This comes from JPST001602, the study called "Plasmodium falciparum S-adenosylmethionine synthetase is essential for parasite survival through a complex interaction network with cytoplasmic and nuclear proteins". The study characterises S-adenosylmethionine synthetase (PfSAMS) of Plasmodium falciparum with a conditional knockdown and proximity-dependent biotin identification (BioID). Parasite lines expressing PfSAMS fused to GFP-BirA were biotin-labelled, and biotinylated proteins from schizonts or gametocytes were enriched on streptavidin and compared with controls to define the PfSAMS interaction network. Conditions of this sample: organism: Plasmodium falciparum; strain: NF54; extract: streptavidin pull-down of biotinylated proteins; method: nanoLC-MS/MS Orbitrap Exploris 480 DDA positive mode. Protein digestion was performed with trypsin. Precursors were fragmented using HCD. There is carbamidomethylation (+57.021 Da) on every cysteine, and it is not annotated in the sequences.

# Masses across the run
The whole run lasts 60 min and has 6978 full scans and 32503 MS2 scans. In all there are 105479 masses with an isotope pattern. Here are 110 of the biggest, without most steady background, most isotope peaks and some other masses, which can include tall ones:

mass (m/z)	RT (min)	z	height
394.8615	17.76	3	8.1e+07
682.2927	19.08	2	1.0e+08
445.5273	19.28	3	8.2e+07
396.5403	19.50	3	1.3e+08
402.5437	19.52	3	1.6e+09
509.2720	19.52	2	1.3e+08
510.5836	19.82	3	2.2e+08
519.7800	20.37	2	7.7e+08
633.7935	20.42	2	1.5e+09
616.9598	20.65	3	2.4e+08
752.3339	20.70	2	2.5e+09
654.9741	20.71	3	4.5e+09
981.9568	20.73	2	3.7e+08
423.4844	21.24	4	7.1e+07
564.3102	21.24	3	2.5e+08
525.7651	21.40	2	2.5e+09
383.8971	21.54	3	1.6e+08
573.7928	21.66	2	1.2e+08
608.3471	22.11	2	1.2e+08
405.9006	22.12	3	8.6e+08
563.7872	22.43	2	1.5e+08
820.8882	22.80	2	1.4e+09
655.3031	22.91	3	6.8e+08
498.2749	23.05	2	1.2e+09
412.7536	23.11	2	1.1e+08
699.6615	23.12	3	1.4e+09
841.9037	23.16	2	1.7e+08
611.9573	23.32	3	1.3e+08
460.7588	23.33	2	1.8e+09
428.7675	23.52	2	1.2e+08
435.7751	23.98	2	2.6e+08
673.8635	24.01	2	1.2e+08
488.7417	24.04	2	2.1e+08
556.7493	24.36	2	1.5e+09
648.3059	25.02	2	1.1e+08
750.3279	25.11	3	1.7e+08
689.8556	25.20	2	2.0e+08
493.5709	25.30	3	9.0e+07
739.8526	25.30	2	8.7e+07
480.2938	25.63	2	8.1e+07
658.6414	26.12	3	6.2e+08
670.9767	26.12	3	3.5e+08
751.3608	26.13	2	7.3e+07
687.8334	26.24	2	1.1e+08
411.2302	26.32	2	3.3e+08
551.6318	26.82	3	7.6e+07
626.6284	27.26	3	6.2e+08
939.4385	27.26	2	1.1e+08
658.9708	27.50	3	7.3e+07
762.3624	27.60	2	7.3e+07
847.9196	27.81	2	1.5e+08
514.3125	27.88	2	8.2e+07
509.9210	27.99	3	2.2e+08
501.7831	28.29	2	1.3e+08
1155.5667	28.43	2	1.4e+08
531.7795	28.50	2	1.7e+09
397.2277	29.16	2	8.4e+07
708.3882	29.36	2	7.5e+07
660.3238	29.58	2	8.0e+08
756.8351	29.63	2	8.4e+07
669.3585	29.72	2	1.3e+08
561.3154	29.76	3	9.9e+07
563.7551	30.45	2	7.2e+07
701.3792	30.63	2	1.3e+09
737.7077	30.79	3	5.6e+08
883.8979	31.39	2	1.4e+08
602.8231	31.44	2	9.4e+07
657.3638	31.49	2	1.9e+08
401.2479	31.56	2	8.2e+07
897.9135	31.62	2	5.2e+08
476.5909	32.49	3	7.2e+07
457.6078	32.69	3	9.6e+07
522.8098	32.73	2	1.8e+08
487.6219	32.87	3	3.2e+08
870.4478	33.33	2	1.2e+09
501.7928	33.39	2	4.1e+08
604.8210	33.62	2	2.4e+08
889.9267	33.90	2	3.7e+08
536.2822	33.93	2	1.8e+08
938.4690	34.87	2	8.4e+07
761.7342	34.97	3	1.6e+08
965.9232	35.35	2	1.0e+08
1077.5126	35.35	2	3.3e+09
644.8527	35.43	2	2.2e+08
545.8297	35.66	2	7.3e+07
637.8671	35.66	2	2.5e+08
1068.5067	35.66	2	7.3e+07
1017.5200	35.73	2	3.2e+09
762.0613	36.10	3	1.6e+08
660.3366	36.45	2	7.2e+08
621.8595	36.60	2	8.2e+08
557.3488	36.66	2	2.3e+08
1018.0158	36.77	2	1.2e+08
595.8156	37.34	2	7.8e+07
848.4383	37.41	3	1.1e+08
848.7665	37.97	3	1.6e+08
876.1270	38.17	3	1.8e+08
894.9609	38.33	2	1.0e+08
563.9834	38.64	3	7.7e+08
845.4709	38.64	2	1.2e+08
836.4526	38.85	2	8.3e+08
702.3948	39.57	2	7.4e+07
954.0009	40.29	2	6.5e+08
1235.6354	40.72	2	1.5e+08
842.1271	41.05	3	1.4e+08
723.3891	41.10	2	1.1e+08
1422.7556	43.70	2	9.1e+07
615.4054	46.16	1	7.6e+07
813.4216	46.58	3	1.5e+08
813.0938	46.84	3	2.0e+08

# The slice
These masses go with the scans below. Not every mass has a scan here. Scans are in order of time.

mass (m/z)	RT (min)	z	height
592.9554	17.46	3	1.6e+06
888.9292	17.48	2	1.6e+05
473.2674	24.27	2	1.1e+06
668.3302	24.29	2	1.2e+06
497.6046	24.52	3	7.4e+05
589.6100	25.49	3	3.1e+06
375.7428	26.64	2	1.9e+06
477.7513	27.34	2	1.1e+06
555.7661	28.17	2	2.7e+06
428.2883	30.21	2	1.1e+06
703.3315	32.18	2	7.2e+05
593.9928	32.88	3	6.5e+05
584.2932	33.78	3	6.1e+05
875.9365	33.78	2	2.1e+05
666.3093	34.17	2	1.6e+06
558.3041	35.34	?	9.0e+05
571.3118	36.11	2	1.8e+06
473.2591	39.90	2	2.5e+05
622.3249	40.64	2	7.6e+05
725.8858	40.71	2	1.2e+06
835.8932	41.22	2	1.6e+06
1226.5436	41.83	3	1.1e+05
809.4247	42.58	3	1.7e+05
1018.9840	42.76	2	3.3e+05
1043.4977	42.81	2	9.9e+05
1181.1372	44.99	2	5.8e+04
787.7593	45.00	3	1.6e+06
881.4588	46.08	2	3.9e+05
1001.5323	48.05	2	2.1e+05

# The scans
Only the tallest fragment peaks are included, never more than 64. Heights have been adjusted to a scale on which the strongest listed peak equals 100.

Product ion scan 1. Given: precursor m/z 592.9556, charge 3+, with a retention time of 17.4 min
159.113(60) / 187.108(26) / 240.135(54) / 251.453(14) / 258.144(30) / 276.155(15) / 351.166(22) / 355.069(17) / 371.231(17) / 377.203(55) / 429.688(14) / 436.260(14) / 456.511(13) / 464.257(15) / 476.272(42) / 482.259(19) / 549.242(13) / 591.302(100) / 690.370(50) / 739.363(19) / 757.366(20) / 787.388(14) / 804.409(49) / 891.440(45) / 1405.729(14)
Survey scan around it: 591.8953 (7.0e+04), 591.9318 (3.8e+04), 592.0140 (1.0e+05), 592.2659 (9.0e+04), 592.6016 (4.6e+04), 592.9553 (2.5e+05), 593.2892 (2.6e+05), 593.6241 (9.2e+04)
Call: EKIEQEESNVDVTEK (secure)
Matched peaks:
mz,ion
276.16,y2
377.20,y3
476.27,y4
591.30,y5
690.37,y6
804.41,y7
891.44,y8
258.14,b2
371.23,b3
757.37,b6
787.39,y7-17
240.14,b2-18
482.26,b4-18
739.36,b6-18

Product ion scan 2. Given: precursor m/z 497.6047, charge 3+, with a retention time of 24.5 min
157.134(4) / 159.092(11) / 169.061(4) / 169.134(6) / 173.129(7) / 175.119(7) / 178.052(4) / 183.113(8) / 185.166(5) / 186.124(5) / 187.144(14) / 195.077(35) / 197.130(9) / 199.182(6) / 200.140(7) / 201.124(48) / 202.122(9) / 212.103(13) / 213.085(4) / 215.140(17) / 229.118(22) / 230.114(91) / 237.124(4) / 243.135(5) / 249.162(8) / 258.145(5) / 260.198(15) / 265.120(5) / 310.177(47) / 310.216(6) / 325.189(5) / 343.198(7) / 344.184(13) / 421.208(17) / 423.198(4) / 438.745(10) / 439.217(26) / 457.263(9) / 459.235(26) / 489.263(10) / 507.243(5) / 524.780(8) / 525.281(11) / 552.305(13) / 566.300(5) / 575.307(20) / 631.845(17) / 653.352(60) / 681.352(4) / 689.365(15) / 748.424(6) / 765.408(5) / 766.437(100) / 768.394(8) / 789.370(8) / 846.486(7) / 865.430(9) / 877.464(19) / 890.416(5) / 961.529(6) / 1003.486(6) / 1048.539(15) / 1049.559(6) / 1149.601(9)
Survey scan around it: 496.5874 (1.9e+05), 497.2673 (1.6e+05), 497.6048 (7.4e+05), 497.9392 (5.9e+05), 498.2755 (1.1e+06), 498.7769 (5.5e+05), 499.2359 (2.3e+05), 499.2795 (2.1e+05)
Call: IDLTSDTEKEVIK (secure)
Matched peaks:
mz,ion
260.20,y2
846.49,y7
961.53,y8
1048.54,y9
524.78,y9(2+)
1149.60,y10
575.31,y10(2+)
631.85,y11(2+)
689.37,y12(2+)
229.12,b2
1003.49,b9
566.30,y10-18(2+)
201.12,a2
525.28,y9(2+)+i
Likely interfering peptide: TQITIEYK [z=2] - b2 230.11, y2 310.18, b3 343.20, y3 439.22, y4 552.31, y5 653.35, y6 766.44

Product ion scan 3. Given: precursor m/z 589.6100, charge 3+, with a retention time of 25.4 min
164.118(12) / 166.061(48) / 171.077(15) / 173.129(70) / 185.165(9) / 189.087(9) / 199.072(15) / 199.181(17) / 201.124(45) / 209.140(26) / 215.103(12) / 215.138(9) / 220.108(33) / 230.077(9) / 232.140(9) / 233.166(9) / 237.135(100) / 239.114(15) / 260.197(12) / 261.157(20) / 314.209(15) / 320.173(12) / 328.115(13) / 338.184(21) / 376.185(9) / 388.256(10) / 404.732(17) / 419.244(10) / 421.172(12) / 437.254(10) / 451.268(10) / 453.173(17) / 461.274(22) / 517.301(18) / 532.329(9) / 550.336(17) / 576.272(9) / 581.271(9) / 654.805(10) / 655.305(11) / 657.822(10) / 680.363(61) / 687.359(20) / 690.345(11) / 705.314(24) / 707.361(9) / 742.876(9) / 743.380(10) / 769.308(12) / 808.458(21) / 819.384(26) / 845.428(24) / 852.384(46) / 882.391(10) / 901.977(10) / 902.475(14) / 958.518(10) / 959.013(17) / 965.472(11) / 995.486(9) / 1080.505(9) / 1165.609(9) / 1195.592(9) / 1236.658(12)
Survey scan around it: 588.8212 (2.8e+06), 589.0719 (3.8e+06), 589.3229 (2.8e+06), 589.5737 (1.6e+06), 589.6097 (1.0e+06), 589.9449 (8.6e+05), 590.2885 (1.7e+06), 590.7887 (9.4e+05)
Call: ESELFDNIEDAKDNK (probable)
Matched peaks:
mz,ion
261.16,y2
376.19,y3
690.35,y6
819.38,y7
581.27,y10(2+)
654.81,y11(2+)
199.07,b2-18
328.12,b3-18
189.09,a2
655.31,y11(2+)+i
Likely interfering peptide: VHTVLISTQHAEDIKYEQLK [z=4] - b2 237.14, y2 260.20, b3 338.18, y3 388.26, b4 437.25, y4 517.30, b5 550.34, y5 680.36, y6 808.46, y9 1165.61

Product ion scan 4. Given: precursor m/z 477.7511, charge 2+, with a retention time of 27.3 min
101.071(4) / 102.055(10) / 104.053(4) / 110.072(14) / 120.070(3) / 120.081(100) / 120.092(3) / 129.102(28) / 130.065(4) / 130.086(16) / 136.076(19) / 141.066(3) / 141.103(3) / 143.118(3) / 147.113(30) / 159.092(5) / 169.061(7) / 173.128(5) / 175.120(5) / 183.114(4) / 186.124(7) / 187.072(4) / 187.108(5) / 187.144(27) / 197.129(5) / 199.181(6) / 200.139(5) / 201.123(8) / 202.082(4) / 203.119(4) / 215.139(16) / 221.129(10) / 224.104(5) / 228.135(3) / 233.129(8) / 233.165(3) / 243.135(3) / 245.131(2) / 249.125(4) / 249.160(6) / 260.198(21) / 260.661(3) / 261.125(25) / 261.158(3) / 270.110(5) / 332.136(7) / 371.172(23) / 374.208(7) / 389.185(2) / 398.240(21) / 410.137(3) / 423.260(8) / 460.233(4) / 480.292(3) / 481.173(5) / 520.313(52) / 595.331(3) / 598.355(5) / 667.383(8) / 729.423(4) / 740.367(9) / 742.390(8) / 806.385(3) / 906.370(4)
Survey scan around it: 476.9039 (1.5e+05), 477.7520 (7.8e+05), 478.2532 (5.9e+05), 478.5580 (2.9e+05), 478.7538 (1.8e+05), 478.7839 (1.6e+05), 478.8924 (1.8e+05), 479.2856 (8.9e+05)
Call: EGTFPYIK (secure)
Matched peaks:
mz,ion
147.11,y1
260.20,y2
423.26,y3
520.31,y4
260.66,y4(2+)
667.38,y5
187.07,b2
129.10,y1-18
130.09,y1-17
169.06,b2-18
270.11,b3-18
102.06,a1
221.13,int TF-28
233.13,int PY-28
245.13,int FP
249.13,int TF
261.13,int PY
374.21,int PYI
120.08,immonium F
136.08,immonium Y

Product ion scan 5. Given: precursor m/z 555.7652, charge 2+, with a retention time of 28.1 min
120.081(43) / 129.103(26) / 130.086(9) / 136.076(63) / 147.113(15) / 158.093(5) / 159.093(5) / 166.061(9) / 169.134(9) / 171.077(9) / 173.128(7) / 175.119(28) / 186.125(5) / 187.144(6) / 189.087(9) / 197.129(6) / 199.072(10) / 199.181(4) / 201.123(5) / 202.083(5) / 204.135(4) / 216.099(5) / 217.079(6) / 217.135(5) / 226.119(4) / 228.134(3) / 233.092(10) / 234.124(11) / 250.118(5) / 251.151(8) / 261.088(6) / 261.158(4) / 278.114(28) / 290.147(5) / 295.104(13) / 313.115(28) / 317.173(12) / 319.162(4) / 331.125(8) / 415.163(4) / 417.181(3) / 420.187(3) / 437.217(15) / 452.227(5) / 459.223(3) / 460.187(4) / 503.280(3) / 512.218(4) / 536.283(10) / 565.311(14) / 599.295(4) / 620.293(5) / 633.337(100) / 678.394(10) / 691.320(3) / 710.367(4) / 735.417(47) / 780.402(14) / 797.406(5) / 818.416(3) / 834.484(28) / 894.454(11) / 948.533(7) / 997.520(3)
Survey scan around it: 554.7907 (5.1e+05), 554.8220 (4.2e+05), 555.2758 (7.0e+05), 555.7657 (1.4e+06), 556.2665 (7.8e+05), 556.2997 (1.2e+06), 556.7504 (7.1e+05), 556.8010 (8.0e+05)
Call: ESNFPVFDR (secure)
Matched peaks:
mz,ion
175.12,y1
290.15,y2
437.22,y3
536.28,y4
633.34,y5
317.17,y5(2+)
780.40,y6
894.45,y7
217.08,b2
331.13,b3
158.09,y1-17
420.19,y3-17
199.07,b2-18
313.12,b3-18
460.19,b4-18
189.09,a2
169.13,int PV-28
197.13,int PV
202.08,int SN
459.22,int PVFD
120.08,immonium F
Likely interfering peptide: YNVGLINYR [z=2] - b2 278.11, y3 452.23, y4 565.31, y5 678.39, y6 735.42, y7 834.48, y8 948.53

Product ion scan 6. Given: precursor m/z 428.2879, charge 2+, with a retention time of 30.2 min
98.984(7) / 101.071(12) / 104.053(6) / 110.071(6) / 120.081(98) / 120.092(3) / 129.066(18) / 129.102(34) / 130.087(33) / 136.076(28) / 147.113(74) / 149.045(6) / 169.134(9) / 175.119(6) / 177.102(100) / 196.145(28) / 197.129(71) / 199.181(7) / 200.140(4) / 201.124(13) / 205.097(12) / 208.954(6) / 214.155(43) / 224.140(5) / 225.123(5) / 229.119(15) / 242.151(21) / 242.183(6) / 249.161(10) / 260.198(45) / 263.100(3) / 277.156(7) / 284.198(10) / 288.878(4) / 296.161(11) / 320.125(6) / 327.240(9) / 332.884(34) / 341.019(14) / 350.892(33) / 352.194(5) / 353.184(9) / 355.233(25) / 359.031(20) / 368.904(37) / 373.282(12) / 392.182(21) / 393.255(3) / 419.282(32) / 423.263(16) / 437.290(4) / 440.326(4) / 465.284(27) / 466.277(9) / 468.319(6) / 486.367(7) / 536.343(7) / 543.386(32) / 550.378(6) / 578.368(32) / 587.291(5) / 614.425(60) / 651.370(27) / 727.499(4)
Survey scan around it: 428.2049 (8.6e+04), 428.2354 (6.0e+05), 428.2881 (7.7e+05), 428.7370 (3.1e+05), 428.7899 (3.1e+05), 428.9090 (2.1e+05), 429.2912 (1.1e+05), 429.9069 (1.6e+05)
Call: QIAGLLIK (secure)
Matched peaks:
mz,ion
147.11,y1
260.20,y2
373.28,y3
486.37,y4
543.39,y5
614.43,y6
242.15,b2
129.10,y1-18
130.09,y1-17
224.14,b2-18
225.12,b2-17
296.16,b3-17
352.19,b4-18
353.18,b4-17
465.28,b5-18
578.37,b6-18
101.07,a1
214.16,a2
419.28,p-18(2+)
284.20,int GLL
355.23,int IAGL

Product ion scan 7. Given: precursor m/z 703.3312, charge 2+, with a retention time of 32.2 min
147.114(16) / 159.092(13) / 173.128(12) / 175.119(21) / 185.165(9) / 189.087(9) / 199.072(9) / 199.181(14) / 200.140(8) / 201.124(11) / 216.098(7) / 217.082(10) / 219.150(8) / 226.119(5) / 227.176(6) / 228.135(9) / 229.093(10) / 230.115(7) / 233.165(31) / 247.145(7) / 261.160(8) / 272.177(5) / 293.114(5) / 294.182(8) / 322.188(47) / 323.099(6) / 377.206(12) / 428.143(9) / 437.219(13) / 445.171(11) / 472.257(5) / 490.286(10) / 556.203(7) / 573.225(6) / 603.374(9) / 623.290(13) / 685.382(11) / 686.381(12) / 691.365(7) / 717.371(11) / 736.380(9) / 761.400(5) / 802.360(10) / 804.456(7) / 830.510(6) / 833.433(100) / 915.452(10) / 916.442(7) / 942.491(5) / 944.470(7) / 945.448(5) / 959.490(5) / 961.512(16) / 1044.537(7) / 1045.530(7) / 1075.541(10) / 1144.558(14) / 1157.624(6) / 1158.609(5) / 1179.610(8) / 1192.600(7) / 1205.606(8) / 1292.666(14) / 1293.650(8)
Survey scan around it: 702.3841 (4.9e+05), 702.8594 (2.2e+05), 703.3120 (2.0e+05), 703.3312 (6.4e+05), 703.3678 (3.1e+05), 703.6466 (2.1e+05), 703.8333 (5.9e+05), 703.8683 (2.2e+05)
Call: DTNNQPLWDFR (secure)
Matched peaks:
mz,ion
175.12,y1
322.19,y2
437.22,y3
623.29,y4
736.38,y5
833.43,y6
1075.54,y8
217.08,b2
445.17,b4
573.23,b5
944.47,y7-17
199.07,b2-18
428.14,b4-17
556.20,b5-17
189.09,a2
216.10,int TN
226.12,int QP
229.09,int NN
159.09,immonium W

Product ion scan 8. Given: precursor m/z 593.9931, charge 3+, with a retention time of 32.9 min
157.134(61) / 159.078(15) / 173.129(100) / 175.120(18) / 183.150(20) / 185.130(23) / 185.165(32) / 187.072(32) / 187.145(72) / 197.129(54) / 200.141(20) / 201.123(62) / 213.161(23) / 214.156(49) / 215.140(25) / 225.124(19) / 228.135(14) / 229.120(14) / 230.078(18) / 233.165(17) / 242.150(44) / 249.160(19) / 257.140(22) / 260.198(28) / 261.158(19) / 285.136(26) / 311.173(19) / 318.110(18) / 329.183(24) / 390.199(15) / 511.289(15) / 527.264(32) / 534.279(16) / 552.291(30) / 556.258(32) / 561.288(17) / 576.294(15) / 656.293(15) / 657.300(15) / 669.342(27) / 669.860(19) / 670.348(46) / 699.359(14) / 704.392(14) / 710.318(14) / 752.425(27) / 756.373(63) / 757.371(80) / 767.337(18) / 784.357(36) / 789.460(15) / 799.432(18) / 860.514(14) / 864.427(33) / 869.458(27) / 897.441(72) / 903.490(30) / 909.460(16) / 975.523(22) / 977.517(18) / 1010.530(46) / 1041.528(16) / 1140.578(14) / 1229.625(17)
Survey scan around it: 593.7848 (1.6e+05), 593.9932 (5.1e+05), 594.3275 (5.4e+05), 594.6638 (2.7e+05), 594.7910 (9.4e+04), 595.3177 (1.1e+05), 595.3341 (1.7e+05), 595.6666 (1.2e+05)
Call: QLSISLQILQEHNEK (secure)
Matched peaks:
mz,ion
390.20,y3
527.26,y4
656.29,y5
784.36,y6
897.44,y7
1010.53,y8
669.86,y11(2+)
242.15,b2
329.18,b3
767.34,y6-17
561.29,y9-17(2+)
225.12,b2-17
311.17,b3-18
511.29,b5-18
752.43,b7-18
214.16,a2
Likely interfering peptide: EGMLSIMSYR [z=2] - y1 175.12, b2 187.07, b3 318.11, y4 556.26, y5 669.34, y6 756.37, y7 869.46

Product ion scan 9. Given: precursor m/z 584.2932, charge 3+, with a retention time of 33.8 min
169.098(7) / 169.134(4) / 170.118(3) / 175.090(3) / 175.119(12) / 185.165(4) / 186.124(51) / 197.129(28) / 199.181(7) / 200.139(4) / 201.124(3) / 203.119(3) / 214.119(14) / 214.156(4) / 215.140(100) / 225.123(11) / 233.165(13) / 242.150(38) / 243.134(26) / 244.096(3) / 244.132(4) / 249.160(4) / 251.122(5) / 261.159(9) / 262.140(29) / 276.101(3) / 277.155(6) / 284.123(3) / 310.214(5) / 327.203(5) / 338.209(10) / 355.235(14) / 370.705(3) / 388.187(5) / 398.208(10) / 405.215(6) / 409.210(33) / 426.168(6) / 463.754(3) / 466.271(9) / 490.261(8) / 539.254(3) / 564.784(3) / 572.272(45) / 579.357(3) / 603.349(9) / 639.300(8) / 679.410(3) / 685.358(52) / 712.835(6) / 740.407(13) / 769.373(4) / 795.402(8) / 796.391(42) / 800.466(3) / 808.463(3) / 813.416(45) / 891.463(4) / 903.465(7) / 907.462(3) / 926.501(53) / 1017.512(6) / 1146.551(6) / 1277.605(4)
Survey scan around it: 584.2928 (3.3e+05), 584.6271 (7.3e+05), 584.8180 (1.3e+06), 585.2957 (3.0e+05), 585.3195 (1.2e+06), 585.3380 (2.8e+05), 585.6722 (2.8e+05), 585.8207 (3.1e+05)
Call: NVLFMENYHLSIDR (secure)
Matched peaks:
mz,ion
175.12,y1
490.26,y4
603.35,y5
740.41,y6
370.71,y6(2+)
903.47,y7
1017.51,y8
1146.55,y9
1277.61,y10
639.30,y10(2+)
712.84,y11(2+)
769.37,y12(2+)
214.12,b2
327.20,b3
564.78,y9-18(2+)
186.12,a2

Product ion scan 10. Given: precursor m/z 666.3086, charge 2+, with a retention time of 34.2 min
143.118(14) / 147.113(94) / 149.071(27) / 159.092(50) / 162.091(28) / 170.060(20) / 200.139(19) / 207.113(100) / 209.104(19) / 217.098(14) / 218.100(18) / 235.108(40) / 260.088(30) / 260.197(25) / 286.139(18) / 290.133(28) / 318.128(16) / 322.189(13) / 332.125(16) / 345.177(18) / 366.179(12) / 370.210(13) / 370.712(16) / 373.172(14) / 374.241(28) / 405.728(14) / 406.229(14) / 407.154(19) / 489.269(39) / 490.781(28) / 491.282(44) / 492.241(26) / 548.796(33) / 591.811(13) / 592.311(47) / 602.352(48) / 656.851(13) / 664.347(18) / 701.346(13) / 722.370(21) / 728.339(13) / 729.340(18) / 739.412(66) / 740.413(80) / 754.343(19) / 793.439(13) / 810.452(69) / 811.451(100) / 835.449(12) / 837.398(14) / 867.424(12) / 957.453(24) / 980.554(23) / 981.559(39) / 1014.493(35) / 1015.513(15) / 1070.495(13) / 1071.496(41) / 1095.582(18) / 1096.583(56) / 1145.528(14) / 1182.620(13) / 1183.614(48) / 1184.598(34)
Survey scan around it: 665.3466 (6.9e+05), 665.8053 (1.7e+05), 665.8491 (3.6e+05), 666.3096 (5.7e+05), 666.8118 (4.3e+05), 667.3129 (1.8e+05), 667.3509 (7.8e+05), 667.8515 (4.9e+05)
Call: WMFLNTDNYK (probable)
Matched peaks:
mz,ion
147.11,y1
754.34,y6
867.42,y7
1014.49,y8
1145.53,y9
318.13,b2
290.13,a2
159.09,immonium W

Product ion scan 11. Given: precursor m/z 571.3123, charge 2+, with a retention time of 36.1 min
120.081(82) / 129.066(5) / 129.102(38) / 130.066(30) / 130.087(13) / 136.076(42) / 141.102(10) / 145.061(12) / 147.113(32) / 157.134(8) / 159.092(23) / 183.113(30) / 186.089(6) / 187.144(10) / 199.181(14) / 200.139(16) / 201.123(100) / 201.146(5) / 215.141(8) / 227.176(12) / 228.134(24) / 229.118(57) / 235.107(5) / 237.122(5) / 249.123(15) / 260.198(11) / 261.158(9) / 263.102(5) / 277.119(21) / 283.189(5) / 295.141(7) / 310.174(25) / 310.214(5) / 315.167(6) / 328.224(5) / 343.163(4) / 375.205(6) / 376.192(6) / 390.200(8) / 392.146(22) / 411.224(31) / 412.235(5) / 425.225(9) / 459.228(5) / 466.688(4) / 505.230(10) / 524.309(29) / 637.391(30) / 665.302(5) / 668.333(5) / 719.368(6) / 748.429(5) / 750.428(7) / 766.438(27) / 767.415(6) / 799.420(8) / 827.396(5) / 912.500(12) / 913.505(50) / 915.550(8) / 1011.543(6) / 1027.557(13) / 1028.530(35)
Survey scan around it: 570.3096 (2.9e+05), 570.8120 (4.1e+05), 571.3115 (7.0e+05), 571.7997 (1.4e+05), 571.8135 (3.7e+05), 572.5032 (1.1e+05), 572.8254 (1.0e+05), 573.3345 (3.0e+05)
Call: LDFEILTYK (secure)
Matched peaks:
mz,ion
147.11,y1
310.17,y2
411.22,y3
524.31,y4
637.39,y5
766.44,y6
913.51,y7
1028.53,y8
229.12,b2
376.19,b3
505.23,b4
129.10,y1-18
130.09,y1-17
748.43,y6-18
375.21,y6-17(2+)
201.12,a2
187.14,int LT-28
199.18,int IL-28
215.14,int LT
227.18,int IL
235.11,int DF-28
249.12,int FE-28
263.10,int DF
277.12,int FE
310.21,int ILT-18
328.22,int ILT
390.20,int FEI
392.15,int DFE
120.08,immonium F
136.08,immonium Y

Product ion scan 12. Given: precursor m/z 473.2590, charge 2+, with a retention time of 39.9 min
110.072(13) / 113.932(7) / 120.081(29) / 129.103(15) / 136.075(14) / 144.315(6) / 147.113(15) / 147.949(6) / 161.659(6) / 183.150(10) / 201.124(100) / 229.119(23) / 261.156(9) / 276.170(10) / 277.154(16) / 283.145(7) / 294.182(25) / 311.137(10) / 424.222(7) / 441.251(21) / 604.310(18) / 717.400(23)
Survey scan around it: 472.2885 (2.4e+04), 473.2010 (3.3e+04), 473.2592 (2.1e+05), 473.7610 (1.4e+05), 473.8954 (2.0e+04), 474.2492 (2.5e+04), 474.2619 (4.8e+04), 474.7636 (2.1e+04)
Call: DLLYFFK (probable)
Matched peaks:
mz,ion
147.11,y1
294.18,y2
441.25,y3
604.31,y4
717.40,y5
229.12,b2
129.10,y1-18
276.17,y2-18
277.15,y2-17
424.22,y3-17
201.12,a2
283.15,int YF-28
311.14,int YF
120.08,immonium F
136.08,immonium Y

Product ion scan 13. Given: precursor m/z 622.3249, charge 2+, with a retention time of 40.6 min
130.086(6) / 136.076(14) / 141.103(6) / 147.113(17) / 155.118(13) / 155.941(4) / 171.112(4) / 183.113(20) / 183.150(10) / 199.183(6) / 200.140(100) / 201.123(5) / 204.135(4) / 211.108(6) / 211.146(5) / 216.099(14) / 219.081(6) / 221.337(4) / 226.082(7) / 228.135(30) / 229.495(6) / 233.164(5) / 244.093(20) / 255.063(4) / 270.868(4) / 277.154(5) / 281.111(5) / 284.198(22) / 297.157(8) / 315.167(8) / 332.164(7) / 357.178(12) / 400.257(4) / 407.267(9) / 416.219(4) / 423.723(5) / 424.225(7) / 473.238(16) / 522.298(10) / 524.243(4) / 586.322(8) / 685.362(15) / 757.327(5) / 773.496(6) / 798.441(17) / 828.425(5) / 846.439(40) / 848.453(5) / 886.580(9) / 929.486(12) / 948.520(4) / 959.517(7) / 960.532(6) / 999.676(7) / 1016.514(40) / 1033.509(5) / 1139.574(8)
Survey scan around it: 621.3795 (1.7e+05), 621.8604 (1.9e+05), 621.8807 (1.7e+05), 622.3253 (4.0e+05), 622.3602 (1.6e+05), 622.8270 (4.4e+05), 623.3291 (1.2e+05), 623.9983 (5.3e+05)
Call: NLSMLYDFIK (secure)
Matched peaks:
mz,ion
147.11,y1
407.27,y3
522.30,y4
685.36,y5
798.44,y6
929.49,y7
1016.51,y8
228.14,b2
315.17,b3
130.09,y1-17
211.11,b2-17
297.16,b3-18
200.14,a2
183.11,int LS-18
201.12,int LS
219.08,int SM
277.15,int LY
332.16,int LSM
136.08,immonium Y
Likely interfering peptide: LGILPYLGPDGK [z=2] - b2 171.11, y2 204.14, b3 284.20, y5 473.24, y6 586.32, y8 846.44, y9 959.52

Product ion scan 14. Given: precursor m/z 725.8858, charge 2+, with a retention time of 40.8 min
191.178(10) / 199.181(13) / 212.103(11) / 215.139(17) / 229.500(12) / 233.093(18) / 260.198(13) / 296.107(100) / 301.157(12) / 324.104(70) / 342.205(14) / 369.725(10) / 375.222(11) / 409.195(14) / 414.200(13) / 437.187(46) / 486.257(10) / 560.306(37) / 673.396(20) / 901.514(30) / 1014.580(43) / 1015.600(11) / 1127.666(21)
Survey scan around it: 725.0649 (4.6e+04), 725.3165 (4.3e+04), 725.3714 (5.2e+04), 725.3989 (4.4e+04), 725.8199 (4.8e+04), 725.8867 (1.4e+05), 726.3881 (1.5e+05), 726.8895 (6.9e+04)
Call: CYILDLIGQDIK (secure)
Matched peaks:
mz,ion
260.20,y2
375.22,y3
560.31,y5
673.40,y6
901.51,y8
1014.58,y9
1127.67,y10
324.10,b2
437.19,b3
486.26,y4-17
296.11,a2
409.20,a3
342.21,int ILD
414.20,int IGQD

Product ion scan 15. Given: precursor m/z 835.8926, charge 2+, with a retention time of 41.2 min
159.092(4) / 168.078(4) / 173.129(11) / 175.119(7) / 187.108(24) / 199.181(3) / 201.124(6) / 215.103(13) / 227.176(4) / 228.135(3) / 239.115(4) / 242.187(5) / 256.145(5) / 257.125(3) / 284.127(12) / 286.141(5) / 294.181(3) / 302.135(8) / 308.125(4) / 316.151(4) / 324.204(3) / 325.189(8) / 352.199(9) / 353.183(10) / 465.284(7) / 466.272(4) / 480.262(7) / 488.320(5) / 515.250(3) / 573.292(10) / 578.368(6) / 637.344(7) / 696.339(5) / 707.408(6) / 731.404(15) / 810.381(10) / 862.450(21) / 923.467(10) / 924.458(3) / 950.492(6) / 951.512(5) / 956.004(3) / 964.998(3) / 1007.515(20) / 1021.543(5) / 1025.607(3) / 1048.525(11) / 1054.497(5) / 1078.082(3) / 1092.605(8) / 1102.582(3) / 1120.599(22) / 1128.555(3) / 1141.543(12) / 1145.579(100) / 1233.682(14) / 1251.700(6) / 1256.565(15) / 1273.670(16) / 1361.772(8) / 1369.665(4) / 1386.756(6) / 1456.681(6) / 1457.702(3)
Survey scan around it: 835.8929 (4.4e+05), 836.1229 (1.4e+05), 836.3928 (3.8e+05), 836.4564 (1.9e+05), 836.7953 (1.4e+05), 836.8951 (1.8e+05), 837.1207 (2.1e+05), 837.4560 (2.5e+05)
Call: DVSLDSMINSEWFK (secure)
Matched peaks:
mz,ion
294.18,y2
480.26,y3
696.34,y5
810.38,y6
923.47,y7
1054.50,y8
1141.54,y9
1256.57,y10
1369.67,y11
1456.68,y12
215.10,b2
302.14,b3
284.13,b3-18
187.11,a2
316.15,int SLD
159.09,immonium W

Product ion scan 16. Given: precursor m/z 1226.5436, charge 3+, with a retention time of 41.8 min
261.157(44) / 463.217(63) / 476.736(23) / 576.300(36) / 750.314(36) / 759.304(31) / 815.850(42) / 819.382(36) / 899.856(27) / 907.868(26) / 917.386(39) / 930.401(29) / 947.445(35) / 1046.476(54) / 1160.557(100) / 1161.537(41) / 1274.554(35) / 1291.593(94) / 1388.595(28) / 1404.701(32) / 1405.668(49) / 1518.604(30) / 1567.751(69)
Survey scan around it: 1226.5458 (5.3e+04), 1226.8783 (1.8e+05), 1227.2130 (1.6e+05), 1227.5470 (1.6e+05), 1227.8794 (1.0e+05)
Call: DYLSEAHTENNNELDSMFYIMNVQNELSDNK (probable)
Matched peaks:
mz,ion
261.16,y2
463.22,y4
576.30,y5
819.38,y7
947.45,y8
1160.56,y10
1291.59,y11
1404.70,y12
1567.75,y13
917.39,b8
1274.55,b11
1388.60,b12
759.30,b13(2+)
815.85,b14(2+)
930.40,y8-17
750.31,b13-18(2+)
907.87,b16-18(2+)

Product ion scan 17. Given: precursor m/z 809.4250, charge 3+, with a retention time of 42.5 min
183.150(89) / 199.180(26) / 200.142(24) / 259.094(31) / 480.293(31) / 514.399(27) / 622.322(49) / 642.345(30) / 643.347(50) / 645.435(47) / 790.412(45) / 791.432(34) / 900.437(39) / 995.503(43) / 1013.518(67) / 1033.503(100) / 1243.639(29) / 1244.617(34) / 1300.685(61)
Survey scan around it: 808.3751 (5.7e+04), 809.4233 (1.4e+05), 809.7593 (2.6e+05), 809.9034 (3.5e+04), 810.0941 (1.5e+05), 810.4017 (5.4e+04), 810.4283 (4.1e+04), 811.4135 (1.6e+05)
Call: EEIGKVDEILGPINEFYFSVK (probable)
Matched peaks:
mz,ion
643.35,y5
790.41,y6
1033.50,y8
1243.64,y10
622.32,y10(2+)
259.09,b2
900.44,b8
1013.52,b9
995.50,b9-18

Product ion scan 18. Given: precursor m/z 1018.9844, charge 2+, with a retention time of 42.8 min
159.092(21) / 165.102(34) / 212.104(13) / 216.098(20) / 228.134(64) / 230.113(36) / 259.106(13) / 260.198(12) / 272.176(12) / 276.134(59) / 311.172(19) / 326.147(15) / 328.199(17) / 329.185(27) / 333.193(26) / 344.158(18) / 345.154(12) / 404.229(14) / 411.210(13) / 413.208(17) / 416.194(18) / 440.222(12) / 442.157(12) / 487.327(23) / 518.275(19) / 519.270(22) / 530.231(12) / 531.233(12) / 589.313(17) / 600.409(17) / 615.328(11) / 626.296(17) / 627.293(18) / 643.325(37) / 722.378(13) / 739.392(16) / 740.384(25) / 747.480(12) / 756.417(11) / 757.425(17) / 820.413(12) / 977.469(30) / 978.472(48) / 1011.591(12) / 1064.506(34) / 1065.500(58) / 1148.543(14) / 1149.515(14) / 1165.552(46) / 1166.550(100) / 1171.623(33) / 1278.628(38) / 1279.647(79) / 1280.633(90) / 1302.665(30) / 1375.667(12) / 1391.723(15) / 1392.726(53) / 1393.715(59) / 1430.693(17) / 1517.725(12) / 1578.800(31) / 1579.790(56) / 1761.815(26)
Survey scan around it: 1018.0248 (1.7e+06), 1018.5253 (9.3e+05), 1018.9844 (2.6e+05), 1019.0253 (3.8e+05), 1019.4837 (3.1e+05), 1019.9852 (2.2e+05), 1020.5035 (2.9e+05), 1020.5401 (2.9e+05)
Call: FQEDSQMCTYFLNILK (secure)
Matched peaks:
mz,ion
260.20,y2
487.33,y4
600.41,y5
747.48,y6
1011.59,y8
1171.62,y9
1302.67,y10
1761.82,y14
276.13,b2
643.33,y10-17(2+)
259.11,b2-17
Likely interfering peptide: INTQWLLTSGTTEANAWK [z=2] - b2 228.13, b3 329.19, y2 333.19, y3 404.23, y4 518.28, y5 589.31, y9 977.47, y10 1064.51, y11 1165.55, y13 1391.72

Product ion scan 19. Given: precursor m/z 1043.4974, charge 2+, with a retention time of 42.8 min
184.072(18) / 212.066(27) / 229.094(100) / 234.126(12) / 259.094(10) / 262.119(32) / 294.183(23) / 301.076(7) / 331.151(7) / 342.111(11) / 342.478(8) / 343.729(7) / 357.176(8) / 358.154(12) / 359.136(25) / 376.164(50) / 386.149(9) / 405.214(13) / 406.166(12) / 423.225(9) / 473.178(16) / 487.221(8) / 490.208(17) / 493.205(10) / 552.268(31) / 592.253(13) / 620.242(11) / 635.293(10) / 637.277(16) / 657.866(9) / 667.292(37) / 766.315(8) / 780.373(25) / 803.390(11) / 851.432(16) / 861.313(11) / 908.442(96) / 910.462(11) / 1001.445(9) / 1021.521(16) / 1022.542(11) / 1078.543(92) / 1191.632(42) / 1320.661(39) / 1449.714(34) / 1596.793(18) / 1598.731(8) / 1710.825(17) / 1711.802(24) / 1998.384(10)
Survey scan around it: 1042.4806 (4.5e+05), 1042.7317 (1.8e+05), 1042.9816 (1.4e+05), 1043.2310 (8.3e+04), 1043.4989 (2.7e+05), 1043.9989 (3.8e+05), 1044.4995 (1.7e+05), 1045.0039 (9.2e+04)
Call: NNFNFEELGIGALDEEFK (secure)
Matched peaks:
mz,ion
294.18,y2
423.23,y3
552.27,y4
667.29,y5
780.37,y6
908.44,y8
1021.52,y9
1078.54,y10
1191.63,y11
1320.66,y12
1449.71,y13
1596.79,y14
1710.83,y15
229.09,b2
376.16,b3
490.21,b4
637.28,b5
766.32,b6
405.21,y3-18
212.07,b2-17
358.15,b3-18
359.14,b3-17
473.18,b4-17
620.24,b5-17
234.13,int NF-28
259.09,int EE
262.12,int NF
357.18,int GALD

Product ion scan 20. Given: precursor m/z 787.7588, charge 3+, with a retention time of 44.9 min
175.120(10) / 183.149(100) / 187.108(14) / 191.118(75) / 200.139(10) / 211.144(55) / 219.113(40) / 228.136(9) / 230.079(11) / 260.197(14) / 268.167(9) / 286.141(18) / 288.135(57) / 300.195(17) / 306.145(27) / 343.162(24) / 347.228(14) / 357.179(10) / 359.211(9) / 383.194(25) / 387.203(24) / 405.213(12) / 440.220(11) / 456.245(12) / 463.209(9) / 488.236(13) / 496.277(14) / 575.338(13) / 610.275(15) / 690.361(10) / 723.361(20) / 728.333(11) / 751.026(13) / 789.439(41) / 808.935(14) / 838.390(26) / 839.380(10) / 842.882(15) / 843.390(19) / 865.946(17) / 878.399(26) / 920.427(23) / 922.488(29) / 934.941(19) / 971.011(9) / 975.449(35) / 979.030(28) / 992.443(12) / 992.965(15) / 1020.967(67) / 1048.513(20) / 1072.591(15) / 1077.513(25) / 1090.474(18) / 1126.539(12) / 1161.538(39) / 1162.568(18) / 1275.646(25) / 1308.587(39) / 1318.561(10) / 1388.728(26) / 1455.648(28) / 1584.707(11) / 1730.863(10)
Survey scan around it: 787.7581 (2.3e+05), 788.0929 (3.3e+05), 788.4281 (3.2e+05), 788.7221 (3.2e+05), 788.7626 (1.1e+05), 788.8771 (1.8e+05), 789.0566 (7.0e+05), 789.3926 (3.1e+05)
Call: AFSVIIDNLLNLKDDDDLSIK (secure)
Matched peaks:
mz,ion
260.20,y2
347.23,y3
575.34,y5
690.36,y6
920.43,y8
1048.51,y9
1275.65,y11
1388.73,y12
1730.86,y15
865.95,y15(2+)
922.49,y16(2+)
979.03,y17(2+)
219.11,b2
306.15,b3
405.21,b4
288.14,b3-18
387.20,b4-18
191.12,a2
343.16,int IDN
456.25,int IIDN
Likely interfering peptide: LPIGDIATQFFADHDIFCAGR [z=3] - y1 175.12, b2 211.14, y4 463.21, b5 496.28, y5 610.28, y6 723.36, y7 838.39, y8 975.45, y9 1090.47, y11 1308.59, y12 1455.65

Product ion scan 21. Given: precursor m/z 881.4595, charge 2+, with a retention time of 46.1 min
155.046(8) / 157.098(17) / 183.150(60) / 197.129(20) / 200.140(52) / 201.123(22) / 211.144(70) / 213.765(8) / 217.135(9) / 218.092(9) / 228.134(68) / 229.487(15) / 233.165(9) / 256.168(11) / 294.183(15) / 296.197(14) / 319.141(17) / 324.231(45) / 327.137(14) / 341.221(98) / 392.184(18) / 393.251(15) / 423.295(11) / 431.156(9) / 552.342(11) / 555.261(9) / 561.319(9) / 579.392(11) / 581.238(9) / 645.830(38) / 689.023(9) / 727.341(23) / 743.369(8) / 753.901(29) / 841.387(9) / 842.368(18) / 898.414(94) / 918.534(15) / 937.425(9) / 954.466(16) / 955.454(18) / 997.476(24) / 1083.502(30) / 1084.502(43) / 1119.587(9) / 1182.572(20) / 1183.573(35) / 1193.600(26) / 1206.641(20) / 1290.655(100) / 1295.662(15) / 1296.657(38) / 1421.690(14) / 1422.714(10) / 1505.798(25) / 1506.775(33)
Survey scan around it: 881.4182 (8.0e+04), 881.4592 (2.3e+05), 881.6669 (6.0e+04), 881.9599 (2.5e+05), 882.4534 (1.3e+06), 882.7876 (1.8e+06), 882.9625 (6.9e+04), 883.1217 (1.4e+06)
Call: NLIMPPVVPFNDMFK (secure)
Matched peaks:
mz,ion
294.18,y2
898.41,y7
997.48,y8
1193.60,y10
1290.66,y11
645.83,y11(2+)
1421.69,y12
228.13,b2
341.22,b3
200.14,a2
296.20,int PVV
393.25,int PPVV

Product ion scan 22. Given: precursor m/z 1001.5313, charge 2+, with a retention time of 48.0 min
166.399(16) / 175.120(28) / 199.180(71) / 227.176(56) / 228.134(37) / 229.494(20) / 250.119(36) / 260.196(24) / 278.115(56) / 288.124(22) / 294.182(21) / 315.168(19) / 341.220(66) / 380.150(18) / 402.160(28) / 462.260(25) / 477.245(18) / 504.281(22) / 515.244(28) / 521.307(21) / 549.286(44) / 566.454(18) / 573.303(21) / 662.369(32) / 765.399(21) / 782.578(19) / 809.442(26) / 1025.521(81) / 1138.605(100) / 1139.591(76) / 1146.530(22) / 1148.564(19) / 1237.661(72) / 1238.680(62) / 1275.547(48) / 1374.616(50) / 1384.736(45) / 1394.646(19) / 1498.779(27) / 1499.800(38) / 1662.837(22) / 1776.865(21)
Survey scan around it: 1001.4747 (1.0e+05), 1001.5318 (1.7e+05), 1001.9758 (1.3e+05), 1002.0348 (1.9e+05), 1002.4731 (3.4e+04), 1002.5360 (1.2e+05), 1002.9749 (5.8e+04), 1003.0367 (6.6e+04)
Call: LINYNFVISEFLSSDLK (secure)
Matched peaks:
mz,ion
260.20,y2
462.26,y4
549.29,y5
662.37,y6
809.44,y7
1025.52,y9
1138.61,y10
1237.66,y11
1384.74,y12
1498.78,y13
227.18,b2
341.22,b3
504.28,b4
765.40,b6
199.18,a2
228.13,int IN
250.12,int NY-28
278.12,int NY

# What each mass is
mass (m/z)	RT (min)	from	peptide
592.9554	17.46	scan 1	EKIEQEESNVDVTEK
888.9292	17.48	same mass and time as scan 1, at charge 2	EKIEQEESNVDVTEK
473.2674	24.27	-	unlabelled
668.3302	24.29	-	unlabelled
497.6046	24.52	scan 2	IDLTSDTEKEVIK
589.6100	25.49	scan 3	ESELFDNIEDAKDNK
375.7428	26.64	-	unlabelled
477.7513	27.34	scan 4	EGTFPYIK
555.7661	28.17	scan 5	ESNFPVFDR
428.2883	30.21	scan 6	QIAGLLIK
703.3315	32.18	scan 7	DTNNQPLWDFR
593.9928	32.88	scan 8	QLSISLQILQEHNEK
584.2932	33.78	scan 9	NVLFMENYHLSIDR
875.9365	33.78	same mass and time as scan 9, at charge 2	NVLFMENYHLSIDR
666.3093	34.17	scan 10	WMFLNTDNYK
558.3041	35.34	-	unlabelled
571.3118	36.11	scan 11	LDFEILTYK
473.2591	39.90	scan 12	DLLYFFK
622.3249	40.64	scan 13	NLSMLYDFIK
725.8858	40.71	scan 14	CYILDLIGQDIK
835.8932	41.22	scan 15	DVSLDSMINSEWFK
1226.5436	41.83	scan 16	DYLSEAHTENNNELDSMFYIMNVQNELSDNK
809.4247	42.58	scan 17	EEIGKVDEILGPINEFYFSVK
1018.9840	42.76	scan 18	FQEDSQMCTYFLNILK
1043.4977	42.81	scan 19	NNFNFEELGIGALDEEFK
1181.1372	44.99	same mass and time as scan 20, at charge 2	AFSVIIDNLLNLKDDDDLSIK
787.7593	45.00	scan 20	AFSVIIDNLLNLKDDDDLSIK
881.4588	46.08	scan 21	NLIMPPVVPFNDMFK
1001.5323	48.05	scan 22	LINYNFVISEFLSSDLK